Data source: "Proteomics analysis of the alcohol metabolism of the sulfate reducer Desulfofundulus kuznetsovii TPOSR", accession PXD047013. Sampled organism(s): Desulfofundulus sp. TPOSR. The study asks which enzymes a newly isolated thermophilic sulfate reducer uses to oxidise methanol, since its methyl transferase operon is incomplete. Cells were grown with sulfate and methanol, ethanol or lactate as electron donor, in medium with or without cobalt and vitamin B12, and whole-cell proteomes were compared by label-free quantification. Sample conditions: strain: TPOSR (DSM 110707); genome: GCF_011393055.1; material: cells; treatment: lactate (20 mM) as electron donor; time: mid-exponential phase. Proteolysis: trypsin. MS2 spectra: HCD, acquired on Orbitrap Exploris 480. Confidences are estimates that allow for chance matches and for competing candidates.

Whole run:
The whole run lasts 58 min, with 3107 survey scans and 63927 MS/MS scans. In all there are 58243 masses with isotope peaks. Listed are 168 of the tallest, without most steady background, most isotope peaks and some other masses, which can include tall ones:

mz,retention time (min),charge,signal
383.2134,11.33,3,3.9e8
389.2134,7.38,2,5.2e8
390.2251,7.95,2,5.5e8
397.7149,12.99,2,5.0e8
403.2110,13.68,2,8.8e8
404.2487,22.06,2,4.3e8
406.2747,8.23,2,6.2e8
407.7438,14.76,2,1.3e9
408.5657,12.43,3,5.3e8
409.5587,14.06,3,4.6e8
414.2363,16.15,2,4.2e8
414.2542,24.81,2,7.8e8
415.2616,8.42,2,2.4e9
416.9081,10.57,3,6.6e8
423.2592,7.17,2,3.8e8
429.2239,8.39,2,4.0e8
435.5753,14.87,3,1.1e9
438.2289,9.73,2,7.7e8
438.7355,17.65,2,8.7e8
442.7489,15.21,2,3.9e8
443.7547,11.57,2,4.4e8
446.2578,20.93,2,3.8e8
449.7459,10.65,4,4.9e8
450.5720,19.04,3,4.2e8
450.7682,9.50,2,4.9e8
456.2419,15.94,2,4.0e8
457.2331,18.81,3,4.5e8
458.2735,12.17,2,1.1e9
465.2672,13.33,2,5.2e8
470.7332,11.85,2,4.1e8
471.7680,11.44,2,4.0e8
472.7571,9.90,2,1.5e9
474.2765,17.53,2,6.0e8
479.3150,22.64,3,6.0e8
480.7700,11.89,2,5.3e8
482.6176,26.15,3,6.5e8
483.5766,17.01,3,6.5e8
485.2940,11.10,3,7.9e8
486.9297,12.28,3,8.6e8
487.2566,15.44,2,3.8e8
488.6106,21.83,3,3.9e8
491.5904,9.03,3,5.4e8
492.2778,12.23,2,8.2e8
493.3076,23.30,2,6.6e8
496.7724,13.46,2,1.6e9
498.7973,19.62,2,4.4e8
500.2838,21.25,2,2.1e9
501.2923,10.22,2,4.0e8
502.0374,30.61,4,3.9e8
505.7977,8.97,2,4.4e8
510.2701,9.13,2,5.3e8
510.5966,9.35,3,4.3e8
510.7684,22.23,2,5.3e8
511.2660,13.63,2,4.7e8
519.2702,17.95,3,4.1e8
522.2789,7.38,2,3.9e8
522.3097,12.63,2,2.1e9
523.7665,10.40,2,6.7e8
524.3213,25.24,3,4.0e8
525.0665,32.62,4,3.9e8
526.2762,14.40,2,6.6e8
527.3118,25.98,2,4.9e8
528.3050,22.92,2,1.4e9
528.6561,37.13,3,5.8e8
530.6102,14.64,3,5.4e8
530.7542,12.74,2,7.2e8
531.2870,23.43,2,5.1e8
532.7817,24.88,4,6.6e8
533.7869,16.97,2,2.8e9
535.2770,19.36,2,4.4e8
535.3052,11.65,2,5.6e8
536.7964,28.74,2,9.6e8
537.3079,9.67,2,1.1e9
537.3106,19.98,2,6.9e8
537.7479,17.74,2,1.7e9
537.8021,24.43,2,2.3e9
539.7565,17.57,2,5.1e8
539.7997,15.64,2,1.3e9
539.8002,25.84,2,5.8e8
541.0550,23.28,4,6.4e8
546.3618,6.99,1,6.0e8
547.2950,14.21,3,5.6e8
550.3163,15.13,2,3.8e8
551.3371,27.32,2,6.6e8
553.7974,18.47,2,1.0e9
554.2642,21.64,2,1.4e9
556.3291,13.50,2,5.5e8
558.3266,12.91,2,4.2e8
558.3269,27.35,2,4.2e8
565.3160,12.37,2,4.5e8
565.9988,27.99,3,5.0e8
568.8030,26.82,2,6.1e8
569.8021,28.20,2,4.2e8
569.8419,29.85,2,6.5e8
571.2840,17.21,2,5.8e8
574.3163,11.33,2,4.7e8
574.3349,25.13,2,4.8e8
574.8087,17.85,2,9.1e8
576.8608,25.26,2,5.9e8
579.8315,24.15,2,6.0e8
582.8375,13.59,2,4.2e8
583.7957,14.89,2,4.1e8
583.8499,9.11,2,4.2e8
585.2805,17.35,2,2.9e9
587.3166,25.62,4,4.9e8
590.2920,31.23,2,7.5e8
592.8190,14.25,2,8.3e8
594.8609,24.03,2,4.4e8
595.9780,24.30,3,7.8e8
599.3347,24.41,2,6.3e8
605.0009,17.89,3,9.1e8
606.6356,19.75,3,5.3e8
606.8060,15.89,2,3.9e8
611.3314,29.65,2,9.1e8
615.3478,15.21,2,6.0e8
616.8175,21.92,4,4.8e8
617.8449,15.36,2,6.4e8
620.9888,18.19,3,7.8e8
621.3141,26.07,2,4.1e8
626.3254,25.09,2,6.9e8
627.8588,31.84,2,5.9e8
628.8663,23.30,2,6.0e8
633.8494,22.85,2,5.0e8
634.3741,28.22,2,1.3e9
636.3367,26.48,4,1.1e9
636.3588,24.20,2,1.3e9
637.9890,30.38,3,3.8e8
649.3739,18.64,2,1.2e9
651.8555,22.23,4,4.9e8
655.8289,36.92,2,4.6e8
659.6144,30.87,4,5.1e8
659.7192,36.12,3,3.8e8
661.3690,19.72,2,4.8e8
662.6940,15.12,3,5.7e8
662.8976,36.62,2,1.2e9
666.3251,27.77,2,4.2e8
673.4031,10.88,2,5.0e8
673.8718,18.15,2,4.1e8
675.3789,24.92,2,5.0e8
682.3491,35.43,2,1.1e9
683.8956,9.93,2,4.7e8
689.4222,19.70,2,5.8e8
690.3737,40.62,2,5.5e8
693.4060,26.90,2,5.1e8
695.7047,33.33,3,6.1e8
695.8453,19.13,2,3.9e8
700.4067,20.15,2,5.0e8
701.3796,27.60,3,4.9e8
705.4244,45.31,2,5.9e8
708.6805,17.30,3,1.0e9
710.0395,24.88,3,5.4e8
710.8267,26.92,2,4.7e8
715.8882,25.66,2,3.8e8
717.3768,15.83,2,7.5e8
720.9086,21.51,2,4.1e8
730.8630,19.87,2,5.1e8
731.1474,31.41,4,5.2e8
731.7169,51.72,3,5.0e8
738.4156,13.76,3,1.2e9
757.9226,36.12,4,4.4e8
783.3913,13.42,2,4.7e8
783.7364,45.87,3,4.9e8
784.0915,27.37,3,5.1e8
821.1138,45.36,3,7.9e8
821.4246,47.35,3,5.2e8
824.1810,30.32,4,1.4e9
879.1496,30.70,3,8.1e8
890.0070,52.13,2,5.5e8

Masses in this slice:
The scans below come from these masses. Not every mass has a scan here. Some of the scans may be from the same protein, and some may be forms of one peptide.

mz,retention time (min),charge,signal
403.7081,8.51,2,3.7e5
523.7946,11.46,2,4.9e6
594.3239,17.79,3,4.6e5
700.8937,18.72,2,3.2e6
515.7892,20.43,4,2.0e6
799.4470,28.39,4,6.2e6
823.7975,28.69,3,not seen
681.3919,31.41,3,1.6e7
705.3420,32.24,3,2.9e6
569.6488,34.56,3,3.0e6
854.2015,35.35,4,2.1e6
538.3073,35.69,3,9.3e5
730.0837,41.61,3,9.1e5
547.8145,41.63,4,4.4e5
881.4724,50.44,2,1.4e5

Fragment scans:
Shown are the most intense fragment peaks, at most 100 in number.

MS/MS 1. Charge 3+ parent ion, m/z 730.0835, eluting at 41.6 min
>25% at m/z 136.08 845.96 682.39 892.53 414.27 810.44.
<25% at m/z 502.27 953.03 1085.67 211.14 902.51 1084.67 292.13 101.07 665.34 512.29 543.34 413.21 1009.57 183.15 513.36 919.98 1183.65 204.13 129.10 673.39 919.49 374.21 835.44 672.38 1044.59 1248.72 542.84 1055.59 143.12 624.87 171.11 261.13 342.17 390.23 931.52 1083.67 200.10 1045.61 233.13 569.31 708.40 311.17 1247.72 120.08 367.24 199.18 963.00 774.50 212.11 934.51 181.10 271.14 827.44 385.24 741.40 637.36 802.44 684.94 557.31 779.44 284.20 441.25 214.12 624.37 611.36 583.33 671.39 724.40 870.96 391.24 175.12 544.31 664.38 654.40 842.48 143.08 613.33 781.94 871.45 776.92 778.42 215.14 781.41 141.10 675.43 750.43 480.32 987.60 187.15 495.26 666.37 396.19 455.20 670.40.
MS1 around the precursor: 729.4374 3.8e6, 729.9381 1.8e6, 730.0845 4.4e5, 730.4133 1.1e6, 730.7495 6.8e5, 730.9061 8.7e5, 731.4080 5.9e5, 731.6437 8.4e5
Peak identities: imm. Q = 101.07, imm. F = 120.08, a2+ = 143.12, b2+ = 171.11, y1+ = 175.12, b3+ = 284.20, b4-H2O+ = 367.24, b4+ = 385.24, b5-H2O+ = 480.32, y4+ = 513.36, y9-NH3++ = 557.31, y5-NH3+ = 611.36, b13-H2O++ = 672.38, y12++ = 708.40, precursor-NH3+++ = 724.40, y13++ = 781.94, y14++ = 810.44, y15++ = 845.96, b17++ = 902.51, y17++ = 953.03, y18++ = 1009.57
Ranking:
1. GILTLAGFLGDRFAQN[+0.9840]KPLR - 90%
2. GILTLAGFLGDRFAQ[+0.9840]NKPLR - 5%
Localization is not certain.
Protein: endopeptidase La (SAMN02745219_03050, A0A1M6L4L8, Desulfofundulus thermosubterraneus)

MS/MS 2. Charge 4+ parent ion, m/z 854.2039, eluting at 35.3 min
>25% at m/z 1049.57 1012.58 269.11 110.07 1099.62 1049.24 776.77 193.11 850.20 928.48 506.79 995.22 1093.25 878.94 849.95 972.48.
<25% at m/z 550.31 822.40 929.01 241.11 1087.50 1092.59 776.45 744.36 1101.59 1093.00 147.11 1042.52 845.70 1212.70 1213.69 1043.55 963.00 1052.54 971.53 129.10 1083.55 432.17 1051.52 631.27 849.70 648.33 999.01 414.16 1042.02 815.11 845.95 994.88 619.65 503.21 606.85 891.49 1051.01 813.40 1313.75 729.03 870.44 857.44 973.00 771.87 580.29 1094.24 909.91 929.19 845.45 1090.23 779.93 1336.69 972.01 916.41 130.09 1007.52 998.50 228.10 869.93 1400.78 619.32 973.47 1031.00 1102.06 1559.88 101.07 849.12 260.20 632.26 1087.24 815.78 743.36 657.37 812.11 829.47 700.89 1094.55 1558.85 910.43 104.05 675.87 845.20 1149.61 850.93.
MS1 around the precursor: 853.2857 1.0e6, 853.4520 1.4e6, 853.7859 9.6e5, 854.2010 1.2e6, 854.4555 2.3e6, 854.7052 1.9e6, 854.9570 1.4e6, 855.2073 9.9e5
Peak identities: imm. Q = 101.07, imm. M = 104.05, imm. H = 110.07, y1-H2O+ = 129.10, y1-NH3+ = 130.09, y1+ = 147.11, a2+ = 241.11, y2+ = 260.20, b2+ = 269.11, b3-H2O+ = 414.16, b3+ = 432.17, b4+ = 503.21, y8++ = 506.79, y9++ = 550.31, y10++ = 606.85, b16+++ = 619.32, b16+++ 13C = 619.65, b5+ = 631.27, b17+++ = 648.33, y11++ = 657.37, y12++ = 700.89, b6+ = 744.36, b13++ = 771.87, y21+++ = 776.45, y14++ = 779.93, b14-H2O++ = 813.40, b14++ = 822.40, y15++ = 829.47, precursor-H2O++++ = 849.70, precursor-NH3++++ = 849.95, precursor-NH3++++ 13C = 850.20, b7+ = 857.44, b15-H2O++ = 869.93, b15-NH3++ = 870.44, b15++ = 878.94, b16++ = 928.48, b17-H2O++ = 963.00, b17++ = 972.01, b8+ = 972.48, y27+++ = 994.88, y27+++ 13C = 995.22, b18-H2O++ = 998.50, b18-NH3++ = 999.01, b18++ = 1007.52, y8+ = 1012.58, b19-H2O++ = 1042.02, b19-NH3++ = 1042.52, y28+++ = 1049.24, y28+++ 13C = 1049.57, b19++ = 1051.01, b19++ 13C = 1051.52, b9+ = 1087.50, y9+ = 1099.62, y10+ = 1212.70, y11+ = 1313.75, y12+ = 1400.78, y14+ = 1558.85
Ranking:
1. HMYAQIIDDERGITLVSASTLSPELREQLK - 99%
Protein: Large ribosomal subunit protein uL18 (rplR, A0A1M6G9C2, Desulfofundulus thermosubterraneus)

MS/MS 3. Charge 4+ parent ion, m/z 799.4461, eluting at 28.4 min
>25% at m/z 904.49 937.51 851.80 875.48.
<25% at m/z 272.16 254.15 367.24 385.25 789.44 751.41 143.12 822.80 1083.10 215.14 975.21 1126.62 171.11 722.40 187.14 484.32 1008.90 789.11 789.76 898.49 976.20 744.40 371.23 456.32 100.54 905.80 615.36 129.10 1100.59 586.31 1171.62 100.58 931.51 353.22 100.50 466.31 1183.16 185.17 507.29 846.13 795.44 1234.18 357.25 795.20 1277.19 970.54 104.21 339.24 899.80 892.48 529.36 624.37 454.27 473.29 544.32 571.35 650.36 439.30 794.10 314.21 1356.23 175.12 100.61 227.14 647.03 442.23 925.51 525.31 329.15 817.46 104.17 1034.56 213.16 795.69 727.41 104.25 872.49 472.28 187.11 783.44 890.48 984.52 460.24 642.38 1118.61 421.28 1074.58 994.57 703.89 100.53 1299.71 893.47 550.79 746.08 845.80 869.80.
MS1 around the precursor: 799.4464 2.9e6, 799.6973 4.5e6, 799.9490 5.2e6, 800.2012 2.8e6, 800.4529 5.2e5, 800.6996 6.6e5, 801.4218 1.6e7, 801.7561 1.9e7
Peak identities: a2+ = 143.12, b2+ = 171.11, y1+ = 175.12, internal LV-CO = 185.17, internal VS = 187.11, internal IT-CO = 187.14, internal LV = 213.16, internal IT = 215.14, b3-H2O+ = 254.15, b3+ = 272.16, internal TLV = 314.21, a4+ = 357.25, b4-H2O+ = 367.24, internal LVSA = 371.23, b4+ = 385.25, a5+ = 456.32, b5-H2O+ = 466.31, y5+ = 473.29, b5+ = 484.32, y6+ = 544.32, y12++ = 550.79, b6+ = 571.35, y13++ = 586.31, y7+ = 615.36, b7-H2O+ = 624.37, b7+ = 642.38, y19+++ = 647.03, y14++ = 650.36, y21+++ = 722.40, y8+ = 744.40, y22+++ = 751.41, y23+++ = 789.11, y23+++ 13C = 789.44, precursor-NH3++++ = 795.20, precursor-NH3++++ 13C = 795.44, y24+++ = 822.80, y25+++ = 851.80, y9+ = 872.49, y26+++ = 875.48, y27+++ = 904.49, y28+++ = 937.51, y29+++ = 975.21, y30+++ = 1008.90, y20++ = 1034.56, y21-NH3++ = 1074.58, y21++ = 1083.10, y12+ = 1100.59, y22++ = 1126.62, y13+ = 1171.62, y23++ = 1183.16, y25++ = 1277.19, y14+ = 1299.71, y27++ = 1356.23
Ranking:
1. GITLVSASTLSPELREQLKAGGNKEAAAAVGR - 99%
Protein: Large ribosomal subunit protein uL18 (rplR, A0A1M6G9C2, Desulfofundulus thermosubterraneus)

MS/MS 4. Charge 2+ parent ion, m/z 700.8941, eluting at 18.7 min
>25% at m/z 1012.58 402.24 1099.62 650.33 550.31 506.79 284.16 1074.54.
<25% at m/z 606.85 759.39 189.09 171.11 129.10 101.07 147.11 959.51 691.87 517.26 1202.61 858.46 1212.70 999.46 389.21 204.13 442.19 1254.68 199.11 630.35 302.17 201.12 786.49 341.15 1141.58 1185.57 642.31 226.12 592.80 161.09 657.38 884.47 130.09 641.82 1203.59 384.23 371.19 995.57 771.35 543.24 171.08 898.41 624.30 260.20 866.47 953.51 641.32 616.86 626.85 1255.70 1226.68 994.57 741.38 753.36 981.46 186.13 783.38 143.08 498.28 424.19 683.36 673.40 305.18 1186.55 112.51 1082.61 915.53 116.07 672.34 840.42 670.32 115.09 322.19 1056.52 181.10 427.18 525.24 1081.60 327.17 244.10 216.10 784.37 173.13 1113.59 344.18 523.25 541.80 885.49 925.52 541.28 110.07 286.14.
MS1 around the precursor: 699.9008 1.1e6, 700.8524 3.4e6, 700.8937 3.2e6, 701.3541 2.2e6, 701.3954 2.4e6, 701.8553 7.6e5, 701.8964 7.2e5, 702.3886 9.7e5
Compared with scan 2, the neutral mass is about 2013.01 Da lighter. Shared peaks include scan 2's y2+, y8+, y8++, y9+, y9++, y10+, y10++ and y11++.
Peak identities: imm. Q = 101.07, y1-H2O+ = 129.10, y1-NH3+ = 130.09, y1+ = 147.11, a2+ = 161.09, b2-H2O+ = 171.08, internal LS-CO = 173.13, b2+ = 189.09, internal LS = 201.12, y2+ = 260.20, b3-H2O+ = 284.16, b3+ = 302.17, b4-H2O+ = 371.19, b4+ = 389.21, y8-NH3++ = 498.28, y8++ = 506.79, y9-NH3++ = 541.80, y9++ = 550.31, y10++ = 606.85, y11++ = 657.38, y5+ = 673.40, y6+ = 786.49, y7+ = 915.53, y8-H2O+ = 994.57, y8+ = 1012.58, y9-H2O+ = 1081.60, y9-H2O+ 13C = 1082.61, y9+ = 1099.62, a10+ = 1113.59, b10+ = 1141.58, y10+ = 1212.70, a11+ = 1226.68, b11+ = 1254.68
Ranking:
1. STLSPELREQLK - 99%
Protein: Large ribosomal subunit protein uL18 (rplR, A0A1M6G9C2, Desulfofundulus thermosubterraneus)

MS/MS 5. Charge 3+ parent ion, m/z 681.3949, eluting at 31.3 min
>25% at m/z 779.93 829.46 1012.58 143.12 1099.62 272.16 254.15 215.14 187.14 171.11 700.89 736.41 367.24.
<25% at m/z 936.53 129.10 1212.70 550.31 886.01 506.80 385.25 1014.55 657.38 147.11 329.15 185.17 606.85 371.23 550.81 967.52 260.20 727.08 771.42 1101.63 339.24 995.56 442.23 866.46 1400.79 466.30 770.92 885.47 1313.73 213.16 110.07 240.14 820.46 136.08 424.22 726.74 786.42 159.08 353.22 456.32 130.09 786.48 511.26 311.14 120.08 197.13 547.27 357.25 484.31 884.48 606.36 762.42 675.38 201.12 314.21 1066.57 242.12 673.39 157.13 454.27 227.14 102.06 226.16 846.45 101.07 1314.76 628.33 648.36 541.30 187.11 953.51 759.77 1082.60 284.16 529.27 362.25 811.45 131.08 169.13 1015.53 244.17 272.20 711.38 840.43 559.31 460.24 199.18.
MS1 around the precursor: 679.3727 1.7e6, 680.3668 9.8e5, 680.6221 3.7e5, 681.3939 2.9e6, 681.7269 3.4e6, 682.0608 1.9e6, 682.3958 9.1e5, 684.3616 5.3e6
Compared with scan 4, the neutral mass is about 641.39 Da heavier. Recurring here: scan 4's y2+, y8+, y8++, y9+, y9++, y10+, y10++ and y11++.
Peak identities: imm. Q = 101.07, imm. E = 102.06, y1-H2O+ = 129.10, y1-NH3+ = 130.09, internal SA-CO = 131.08, a2+ = 143.12, y1+ = 147.11, internal SA = 159.08, b2+ = 171.11, internal LV-CO = 185.17, internal VS = 187.11, internal IT-CO = 187.14, internal IT-H2O = 197.13, internal LS = 201.12, internal LV = 213.16, internal IT = 215.14, a3+ = 244.17, b3-H2O+ = 254.15, y2+ = 260.20, b3+ = 272.16, internal TLV = 314.21, a4+ = 357.25, b4-H2O+ = 367.24, y3-NH3+ = 371.23, b4+ = 385.25, a5+ = 456.32, b5-H2O+ = 466.30, b5+ = 484.31, y8++ = 506.80, y9++ = 550.31, y10++ = 606.85, y11++ = 657.38, y12++ = 700.89, y13++ = 736.41, y14-H2O++ = 770.92, y14-NH3++ = 771.42, y14++ = 779.93, y15-H2O++ = 820.46, y15++ = 829.46, y16++ = 886.01, y17++ = 936.53, y8-NH3+ = 995.56, y8+ = 1012.58, y9+ = 1099.62, y10+ = 1212.70, y12+ = 1400.79
Ranking:
1. GITLVSASTLSPELREQLK - 90%
Protein: Large ribosomal subunit protein uL18 (rplR, A0A1M6G9C2, Desulfofundulus thermosubterraneus)

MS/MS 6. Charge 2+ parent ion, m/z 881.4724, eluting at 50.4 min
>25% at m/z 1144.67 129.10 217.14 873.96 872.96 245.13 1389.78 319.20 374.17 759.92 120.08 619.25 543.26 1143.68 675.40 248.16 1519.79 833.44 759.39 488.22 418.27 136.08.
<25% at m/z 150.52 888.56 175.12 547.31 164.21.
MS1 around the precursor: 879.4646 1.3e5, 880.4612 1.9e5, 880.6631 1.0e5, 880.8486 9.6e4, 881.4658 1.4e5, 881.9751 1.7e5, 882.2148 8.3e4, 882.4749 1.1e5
Peak identities: none
Ranking: unassigned

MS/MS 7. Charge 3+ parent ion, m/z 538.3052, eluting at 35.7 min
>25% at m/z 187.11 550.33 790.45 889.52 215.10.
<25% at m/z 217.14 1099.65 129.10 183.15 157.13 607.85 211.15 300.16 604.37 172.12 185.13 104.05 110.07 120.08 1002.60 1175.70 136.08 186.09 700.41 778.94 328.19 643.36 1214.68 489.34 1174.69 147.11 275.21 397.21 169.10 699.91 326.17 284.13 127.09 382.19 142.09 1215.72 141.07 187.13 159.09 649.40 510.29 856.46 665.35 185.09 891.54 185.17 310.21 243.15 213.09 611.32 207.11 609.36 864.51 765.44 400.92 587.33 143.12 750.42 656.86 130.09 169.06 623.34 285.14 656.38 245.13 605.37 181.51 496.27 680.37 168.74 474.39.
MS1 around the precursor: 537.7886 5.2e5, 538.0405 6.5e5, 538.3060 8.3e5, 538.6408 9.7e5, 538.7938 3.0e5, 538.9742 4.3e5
Peak identities: y1-H2O+ = 129.10, y1-NH3+ = 130.09, y1+ = 147.11, internal LA-CO = 157.13, imm. W = 159.09, internal PI-CO = 183.15, internal DP-CO = 185.09, internal LA = 185.13, a2+ = 187.11, internal PI = 211.15, internal DP = 213.09, b2+ = 215.10, y2+ = 275.21, internal ADP = 284.13, internal LAD = 300.16, internal PIV = 310.21, internal DPI = 326.17, b3+ = 328.19, internal LADP = 397.21, y4+ = 489.34, y9++ = 550.33, y5+ = 604.37, y10++ = 607.85, internal PIVWD = 611.32, y11++ = 643.36, y12++ = 699.91, y12++ 13C = 700.41, y6+ = 790.45, y7+ = 889.52, y8+ = 1002.60, y9+ = 1099.65, y10+ = 1214.68
Ranking:
1. DVLADPIVWDTLKK - 99%
Protein: endopeptidase La (SAMN02745219_03050, A0A1M6L4L8, Desulfofundulus thermosubterraneus)

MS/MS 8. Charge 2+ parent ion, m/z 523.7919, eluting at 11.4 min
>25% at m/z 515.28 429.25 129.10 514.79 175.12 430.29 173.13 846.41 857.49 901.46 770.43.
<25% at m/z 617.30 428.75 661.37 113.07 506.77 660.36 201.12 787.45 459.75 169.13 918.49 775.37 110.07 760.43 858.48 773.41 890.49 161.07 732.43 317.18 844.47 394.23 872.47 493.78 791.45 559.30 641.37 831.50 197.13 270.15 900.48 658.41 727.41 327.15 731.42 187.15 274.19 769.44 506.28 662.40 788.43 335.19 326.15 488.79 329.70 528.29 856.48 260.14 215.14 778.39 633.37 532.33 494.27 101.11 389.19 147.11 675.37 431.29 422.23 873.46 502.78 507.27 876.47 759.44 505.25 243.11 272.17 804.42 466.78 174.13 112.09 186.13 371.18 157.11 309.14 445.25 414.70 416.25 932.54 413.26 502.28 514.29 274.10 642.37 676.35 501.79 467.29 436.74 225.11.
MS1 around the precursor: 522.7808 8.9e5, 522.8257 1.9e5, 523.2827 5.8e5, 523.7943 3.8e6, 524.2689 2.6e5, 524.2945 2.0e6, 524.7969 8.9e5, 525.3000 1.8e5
Peak identities: a1+ = 101.11, imm. R-NH3 = 112.09, y1-H2O+ = 157.11, y1+ = 175.12, b2+ = 260.14, y2+ = 274.19, y5++ = 329.70, b3-H2O+ = 371.18, b3+ = 389.19, y6++ = 394.23, y3-NH3+ = 413.26, y3+ = 430.29, b7++ = 436.74, y7++ = 459.75, precursor-H2O++ = 514.79, precursor-NH3++ = 515.28, y4-NH3+ = 528.29, b5+ = 617.30, y5-NH3+ = 641.37, y5+ = 658.41, y6-H2O+ = 769.44, y6-NH3+ = 770.43, b6+ = 773.41, y6+ = 787.45, a7+ = 844.47, b7+ = 872.47, y7-H2O+ = 900.48, y7-NH3+ = 901.46, y7+ = 918.49
Ranking:
1. KMELDRVR - 90%
Protein: Protease-4 (SAMN02745219_02842, A0A1M6KBX2, Desulfofundulus thermosubterraneus)

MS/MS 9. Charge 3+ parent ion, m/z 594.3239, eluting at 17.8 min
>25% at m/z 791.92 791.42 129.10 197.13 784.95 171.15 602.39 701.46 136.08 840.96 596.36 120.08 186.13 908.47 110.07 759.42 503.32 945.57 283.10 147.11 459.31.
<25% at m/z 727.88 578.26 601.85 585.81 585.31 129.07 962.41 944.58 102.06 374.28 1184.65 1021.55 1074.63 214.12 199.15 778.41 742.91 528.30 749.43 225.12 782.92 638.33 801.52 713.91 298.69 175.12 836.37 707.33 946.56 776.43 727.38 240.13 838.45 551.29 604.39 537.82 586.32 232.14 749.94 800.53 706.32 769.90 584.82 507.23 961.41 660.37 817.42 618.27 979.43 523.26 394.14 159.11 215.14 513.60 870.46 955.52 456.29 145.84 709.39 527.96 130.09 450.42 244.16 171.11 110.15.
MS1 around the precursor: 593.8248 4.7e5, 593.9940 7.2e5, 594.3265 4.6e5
Peak identities: imm. H = 110.07, imm. F = 120.08, y1-H2O+ = 129.10, y1-NH3+ = 130.09, imm. Y = 136.08, y1+ = 147.11, a2+ = 171.15, b2+ = 199.15, y5++ = 298.69, y4+ = 459.31, y5+ = 596.36, y11++ = 660.37, y12-NH3++ = 709.39, b7-H2O+ = 727.38, y6+ = 759.42, y13-NH3++ = 782.92, y13++ = 791.42, y13++ 13C = 791.92, b14++ = 817.42, y14++ = 840.96, b8+ = 908.47, b9+ = 1021.55
Ranking:
1. VVFDRAGYIYHGRVK via the M+1 peak - 80%
2. VVFDRAGYLYHGRVK via the M+1 peak - 10%
Mass alone cannot separate the I and L versions.
Protein: Large ribosomal subunit protein uL18 (rplR, A0A1M6G9C2, Desulfofundulus thermosubterraneus)

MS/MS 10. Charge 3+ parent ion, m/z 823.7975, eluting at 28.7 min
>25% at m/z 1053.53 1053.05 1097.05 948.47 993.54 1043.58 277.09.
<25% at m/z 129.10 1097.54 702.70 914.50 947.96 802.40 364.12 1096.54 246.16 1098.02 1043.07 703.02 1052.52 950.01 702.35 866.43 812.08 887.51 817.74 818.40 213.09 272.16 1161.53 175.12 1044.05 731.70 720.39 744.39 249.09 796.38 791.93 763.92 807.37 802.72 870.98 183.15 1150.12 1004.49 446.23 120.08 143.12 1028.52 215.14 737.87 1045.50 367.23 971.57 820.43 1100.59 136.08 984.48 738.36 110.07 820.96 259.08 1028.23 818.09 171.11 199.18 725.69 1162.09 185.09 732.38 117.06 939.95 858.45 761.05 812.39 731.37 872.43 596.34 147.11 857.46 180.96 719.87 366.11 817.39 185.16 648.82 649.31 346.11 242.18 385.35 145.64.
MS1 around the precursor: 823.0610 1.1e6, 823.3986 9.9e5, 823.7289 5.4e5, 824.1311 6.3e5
Against scan 5, the neutral mass is about 427.21 Da heavier. Recurring here: that scan's b2+, b3+ and y1+. Moved by the same mass, divided by the ion's charge: that scan's y8++ to 720.39 (y13++ here), y9++ to 763.92 (y14++ here), y11++ to 870.98 (y16++ here), y12++ to 914.50 (y17++ here), y13++ to 950.01 (y18++ here).
Peak identities: y1-H2O+ = 129.10, a2+ = 143.12, y1+ = 147.11, b2+ = 171.11, b3+ = 272.16, b4-H2O+ = 367.23, y5+ = 446.23, y13++ = 720.39, y14++ = 763.92, y16++ = 870.98, y17++ = 914.50, y18++ = 950.01, y19++ = 993.54, y20++ = 1043.07, y20++ 13C = 1043.58, y22++ = 1150.12
Ranking:
1. GITLVSASTLSPELREQLKAGGNK - 90%
Protein: Large ribosomal subunit protein uL18 (rplR, A0A1M6G9C2, Desulfofundulus thermosubterraneus)

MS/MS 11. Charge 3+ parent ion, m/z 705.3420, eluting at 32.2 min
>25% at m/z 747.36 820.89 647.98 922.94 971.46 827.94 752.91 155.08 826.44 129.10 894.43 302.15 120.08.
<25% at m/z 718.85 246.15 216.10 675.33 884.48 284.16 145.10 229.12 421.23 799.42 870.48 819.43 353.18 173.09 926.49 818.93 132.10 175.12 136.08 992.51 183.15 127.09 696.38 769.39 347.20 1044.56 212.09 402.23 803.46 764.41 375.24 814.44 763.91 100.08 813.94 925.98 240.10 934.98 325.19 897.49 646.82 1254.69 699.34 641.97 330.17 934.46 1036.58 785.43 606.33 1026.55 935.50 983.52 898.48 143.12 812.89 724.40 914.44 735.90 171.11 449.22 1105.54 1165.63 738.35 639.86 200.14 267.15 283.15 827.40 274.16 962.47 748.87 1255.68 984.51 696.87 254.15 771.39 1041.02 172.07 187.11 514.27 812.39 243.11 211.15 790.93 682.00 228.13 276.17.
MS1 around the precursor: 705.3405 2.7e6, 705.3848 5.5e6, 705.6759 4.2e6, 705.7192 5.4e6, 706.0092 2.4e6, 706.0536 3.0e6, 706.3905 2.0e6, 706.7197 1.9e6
Peak identities: imm. F = 120.08, a2+ = 145.10, b2-H2O+ = 155.08, b2+ = 173.09, y1+ = 175.12, internal GTG = 216.10, internal PGF = 302.15, y6++ = 402.23, internal PGFF = 449.22, y11++ = 646.82, y18+++ = 647.98, y12++ = 675.33, precursor-H2O+++ = 699.34, y13++ = 718.85, y14-H2O++ = 738.35, y14++ = 747.36, y6+ = 803.46, y15++ = 820.89, y16++ = 894.43, y17++ = 922.94, y18-H2O++ = 962.47, y18++ = 971.46
Ranking:
1. ATPGFFGSGTGSEDVMERLR - 99%
Protein: Protease-4 (SAMN02745219_02842, A0A1M6KBX2, Desulfofundulus thermosubterraneus)

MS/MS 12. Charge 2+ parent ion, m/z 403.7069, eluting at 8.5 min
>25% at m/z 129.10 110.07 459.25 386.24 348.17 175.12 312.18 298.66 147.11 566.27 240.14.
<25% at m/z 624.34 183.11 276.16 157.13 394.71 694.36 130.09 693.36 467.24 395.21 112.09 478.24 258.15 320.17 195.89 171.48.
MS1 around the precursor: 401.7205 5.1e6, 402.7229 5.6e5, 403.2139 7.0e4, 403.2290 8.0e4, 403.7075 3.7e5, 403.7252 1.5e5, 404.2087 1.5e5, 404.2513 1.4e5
Peak identities: none
Ranking: unassigned

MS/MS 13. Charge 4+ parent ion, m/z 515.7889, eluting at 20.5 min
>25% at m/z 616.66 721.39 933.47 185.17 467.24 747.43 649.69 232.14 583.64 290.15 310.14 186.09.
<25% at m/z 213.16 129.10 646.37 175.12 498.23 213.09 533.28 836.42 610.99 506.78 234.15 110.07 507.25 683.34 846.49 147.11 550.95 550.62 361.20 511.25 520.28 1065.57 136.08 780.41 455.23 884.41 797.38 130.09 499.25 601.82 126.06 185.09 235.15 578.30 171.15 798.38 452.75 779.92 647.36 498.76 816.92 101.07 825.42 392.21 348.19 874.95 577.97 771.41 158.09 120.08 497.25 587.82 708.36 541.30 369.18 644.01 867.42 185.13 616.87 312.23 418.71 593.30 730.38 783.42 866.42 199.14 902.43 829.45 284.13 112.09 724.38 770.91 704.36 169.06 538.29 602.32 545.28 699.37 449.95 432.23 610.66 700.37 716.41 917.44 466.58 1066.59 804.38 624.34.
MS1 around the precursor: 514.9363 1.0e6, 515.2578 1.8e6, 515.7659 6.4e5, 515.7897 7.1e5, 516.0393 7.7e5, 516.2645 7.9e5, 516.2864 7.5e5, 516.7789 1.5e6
Peak identities: imm. H = 110.07, imm. R-NH3 = 112.09, y1-NH3+ = 158.09, y1+ = 175.12, a2+ = 185.17, b2+ = 213.16, y2+ = 290.15, b3+ = 312.23, y9+++ = 361.20, y6++ = 392.21, y12+++ = 499.25, y4+ = 533.28, y9++ = 541.30, y14+++ = 550.62, y15+++ = 583.64, y16+++ = 616.66, y17+++ = 649.69, b13-NH3++ = 699.37, y6+ = 783.42, y14-NH3++ = 816.92, y14++ = 825.42, y15++ = 874.95
Ranking:
1. IVVVGPREELANHLKDDR - 99%
Protein: MobA-like NTP transferase domain-containing protein (SAMN02745219_00759, A0A1M6CUV4, Desulfofundulus thermosubterraneus)

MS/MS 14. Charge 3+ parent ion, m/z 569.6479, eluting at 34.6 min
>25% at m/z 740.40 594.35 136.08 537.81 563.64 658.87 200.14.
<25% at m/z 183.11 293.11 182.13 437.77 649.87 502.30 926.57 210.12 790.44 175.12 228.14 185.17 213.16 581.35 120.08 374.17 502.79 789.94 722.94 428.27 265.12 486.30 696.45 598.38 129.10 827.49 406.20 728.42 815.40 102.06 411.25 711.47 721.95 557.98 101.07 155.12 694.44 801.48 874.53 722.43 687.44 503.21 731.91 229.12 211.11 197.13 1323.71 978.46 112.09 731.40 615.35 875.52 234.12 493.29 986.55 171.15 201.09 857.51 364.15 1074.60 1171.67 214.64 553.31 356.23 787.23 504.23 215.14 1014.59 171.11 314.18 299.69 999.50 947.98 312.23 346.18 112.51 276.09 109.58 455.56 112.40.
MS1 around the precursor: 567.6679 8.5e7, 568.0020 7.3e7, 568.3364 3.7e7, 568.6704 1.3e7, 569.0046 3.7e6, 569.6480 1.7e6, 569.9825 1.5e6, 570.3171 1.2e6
Peak identities: a1+ = 101.07, imm. E = 102.06, imm. R-NH3 = 112.09, imm. Y = 136.08, internal LG = 171.11, y1+ = 175.12, a2+ = 200.14, internal AE = 201.09, b2-H2O+ = 210.12, b2-NH3+ = 211.11, y3++ = 214.64, b2+ = 228.14, internal YE-CO = 265.12, internal YE = 293.11, y5++ = 299.69, internal ELA = 314.18, y6++ = 356.23, internal AEY = 364.15, b3-NH3+ = 374.17, internal YEL = 406.20, y3-NH3+ = 411.25, y3+ = 428.27, y7++ = 437.77, y8-H2O++ = 493.29, y8++ = 502.30, b4-NH3+ = 503.21, y9++ = 537.81, precursor-H2O+++ = 563.64, y5-NH3+ = 581.35, y10++ = 594.35, y5+ = 598.38, y11-H2O++ = 649.87, y11++ = 658.87, y6-NH3+ = 694.44, y6+ = 711.47, y12-H2O++ = 731.40, y12++ = 740.40, y13++ = 789.94, y13++ 13C = 790.44, b7-H2O+ = 815.40, y7+ = 874.53, b8-H2O+ = 978.46, y8-NH3+ = 986.55, y9+ = 1074.60
Ranking:
1. QVYELAEYLGIPRR - 99%
Protein: NH(3)-dependent NAD(+) synthetase (nadE, A0A1M6H6M7, Desulfofundulus thermosubterraneus)

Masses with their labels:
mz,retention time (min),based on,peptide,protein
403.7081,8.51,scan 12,unknown,-
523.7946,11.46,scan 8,KMELDRVR,Protease-4 (A0A1M6KBX2)
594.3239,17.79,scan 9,VVFDRAGYIYHGRVK via the M+1 peak (I or L uncertain),rplR
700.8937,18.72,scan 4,STLSPELREQLK,rplR
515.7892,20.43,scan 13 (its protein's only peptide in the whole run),IVVVGPREELANHLKDDR,MobA-like NTP transferase domain-containing protein (A0A1M6CUV4) (rests on one peptide)
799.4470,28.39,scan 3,GITLVSASTLSPELREQLKAGGNKEAAAAVGR,rplR
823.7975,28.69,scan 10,GITLVSASTLSPELREQLKAGGNK,rplR
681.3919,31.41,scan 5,GITLVSASTLSPELREQLK,rplR
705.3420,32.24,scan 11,ATPGFFGSGTGSEDVMERLR,Protease-4 (A0A1M6KBX2)
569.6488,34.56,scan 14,QVYELAEYLGIPRR,nadE
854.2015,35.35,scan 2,HMYAQIIDDERGITLVSASTLSPELREQLK,rplR
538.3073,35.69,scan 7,DVLADPIVWDTLKK,endopeptidase La (A0A1M6L4L8)
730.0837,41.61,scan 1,GILTLAGFLGDRFAQN[+0.9840]KPLR (site uncertain),endopeptidase La (A0A1M6L4L8)
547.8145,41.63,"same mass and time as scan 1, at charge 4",GILTLAGFLGDRFAQN[+0.9840]KPLR (site uncertain),endopeptidase La (A0A1M6L4L8)
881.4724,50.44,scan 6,unknown,-

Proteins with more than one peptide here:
- Scans 1 and 7: 2 peptides of endopeptidase La (SAMN02745219_03050, A0A1M6L4L8, Desulfofundulus thermosubterraneus). These scans cover residues 380-393 and 626-645 of its 814 residues.
- Scans 2, 3, 4, 5, 9 and 10: 6 peptides of Large ribosomal subunit protein uL18 (rplR, A0A1M6G9C2, Desulfofundulus thermosubterraneus). These scans cover residues 39-81 and 95-109 of its 122 residues.
- Scans 8 and 11: 2 peptides of Protease-4 (SAMN02745219_02842, A0A1M6KBX2, Desulfofundulus thermosubterraneus). These scans cover residues 56-75 and 216-223 of its 322 residues.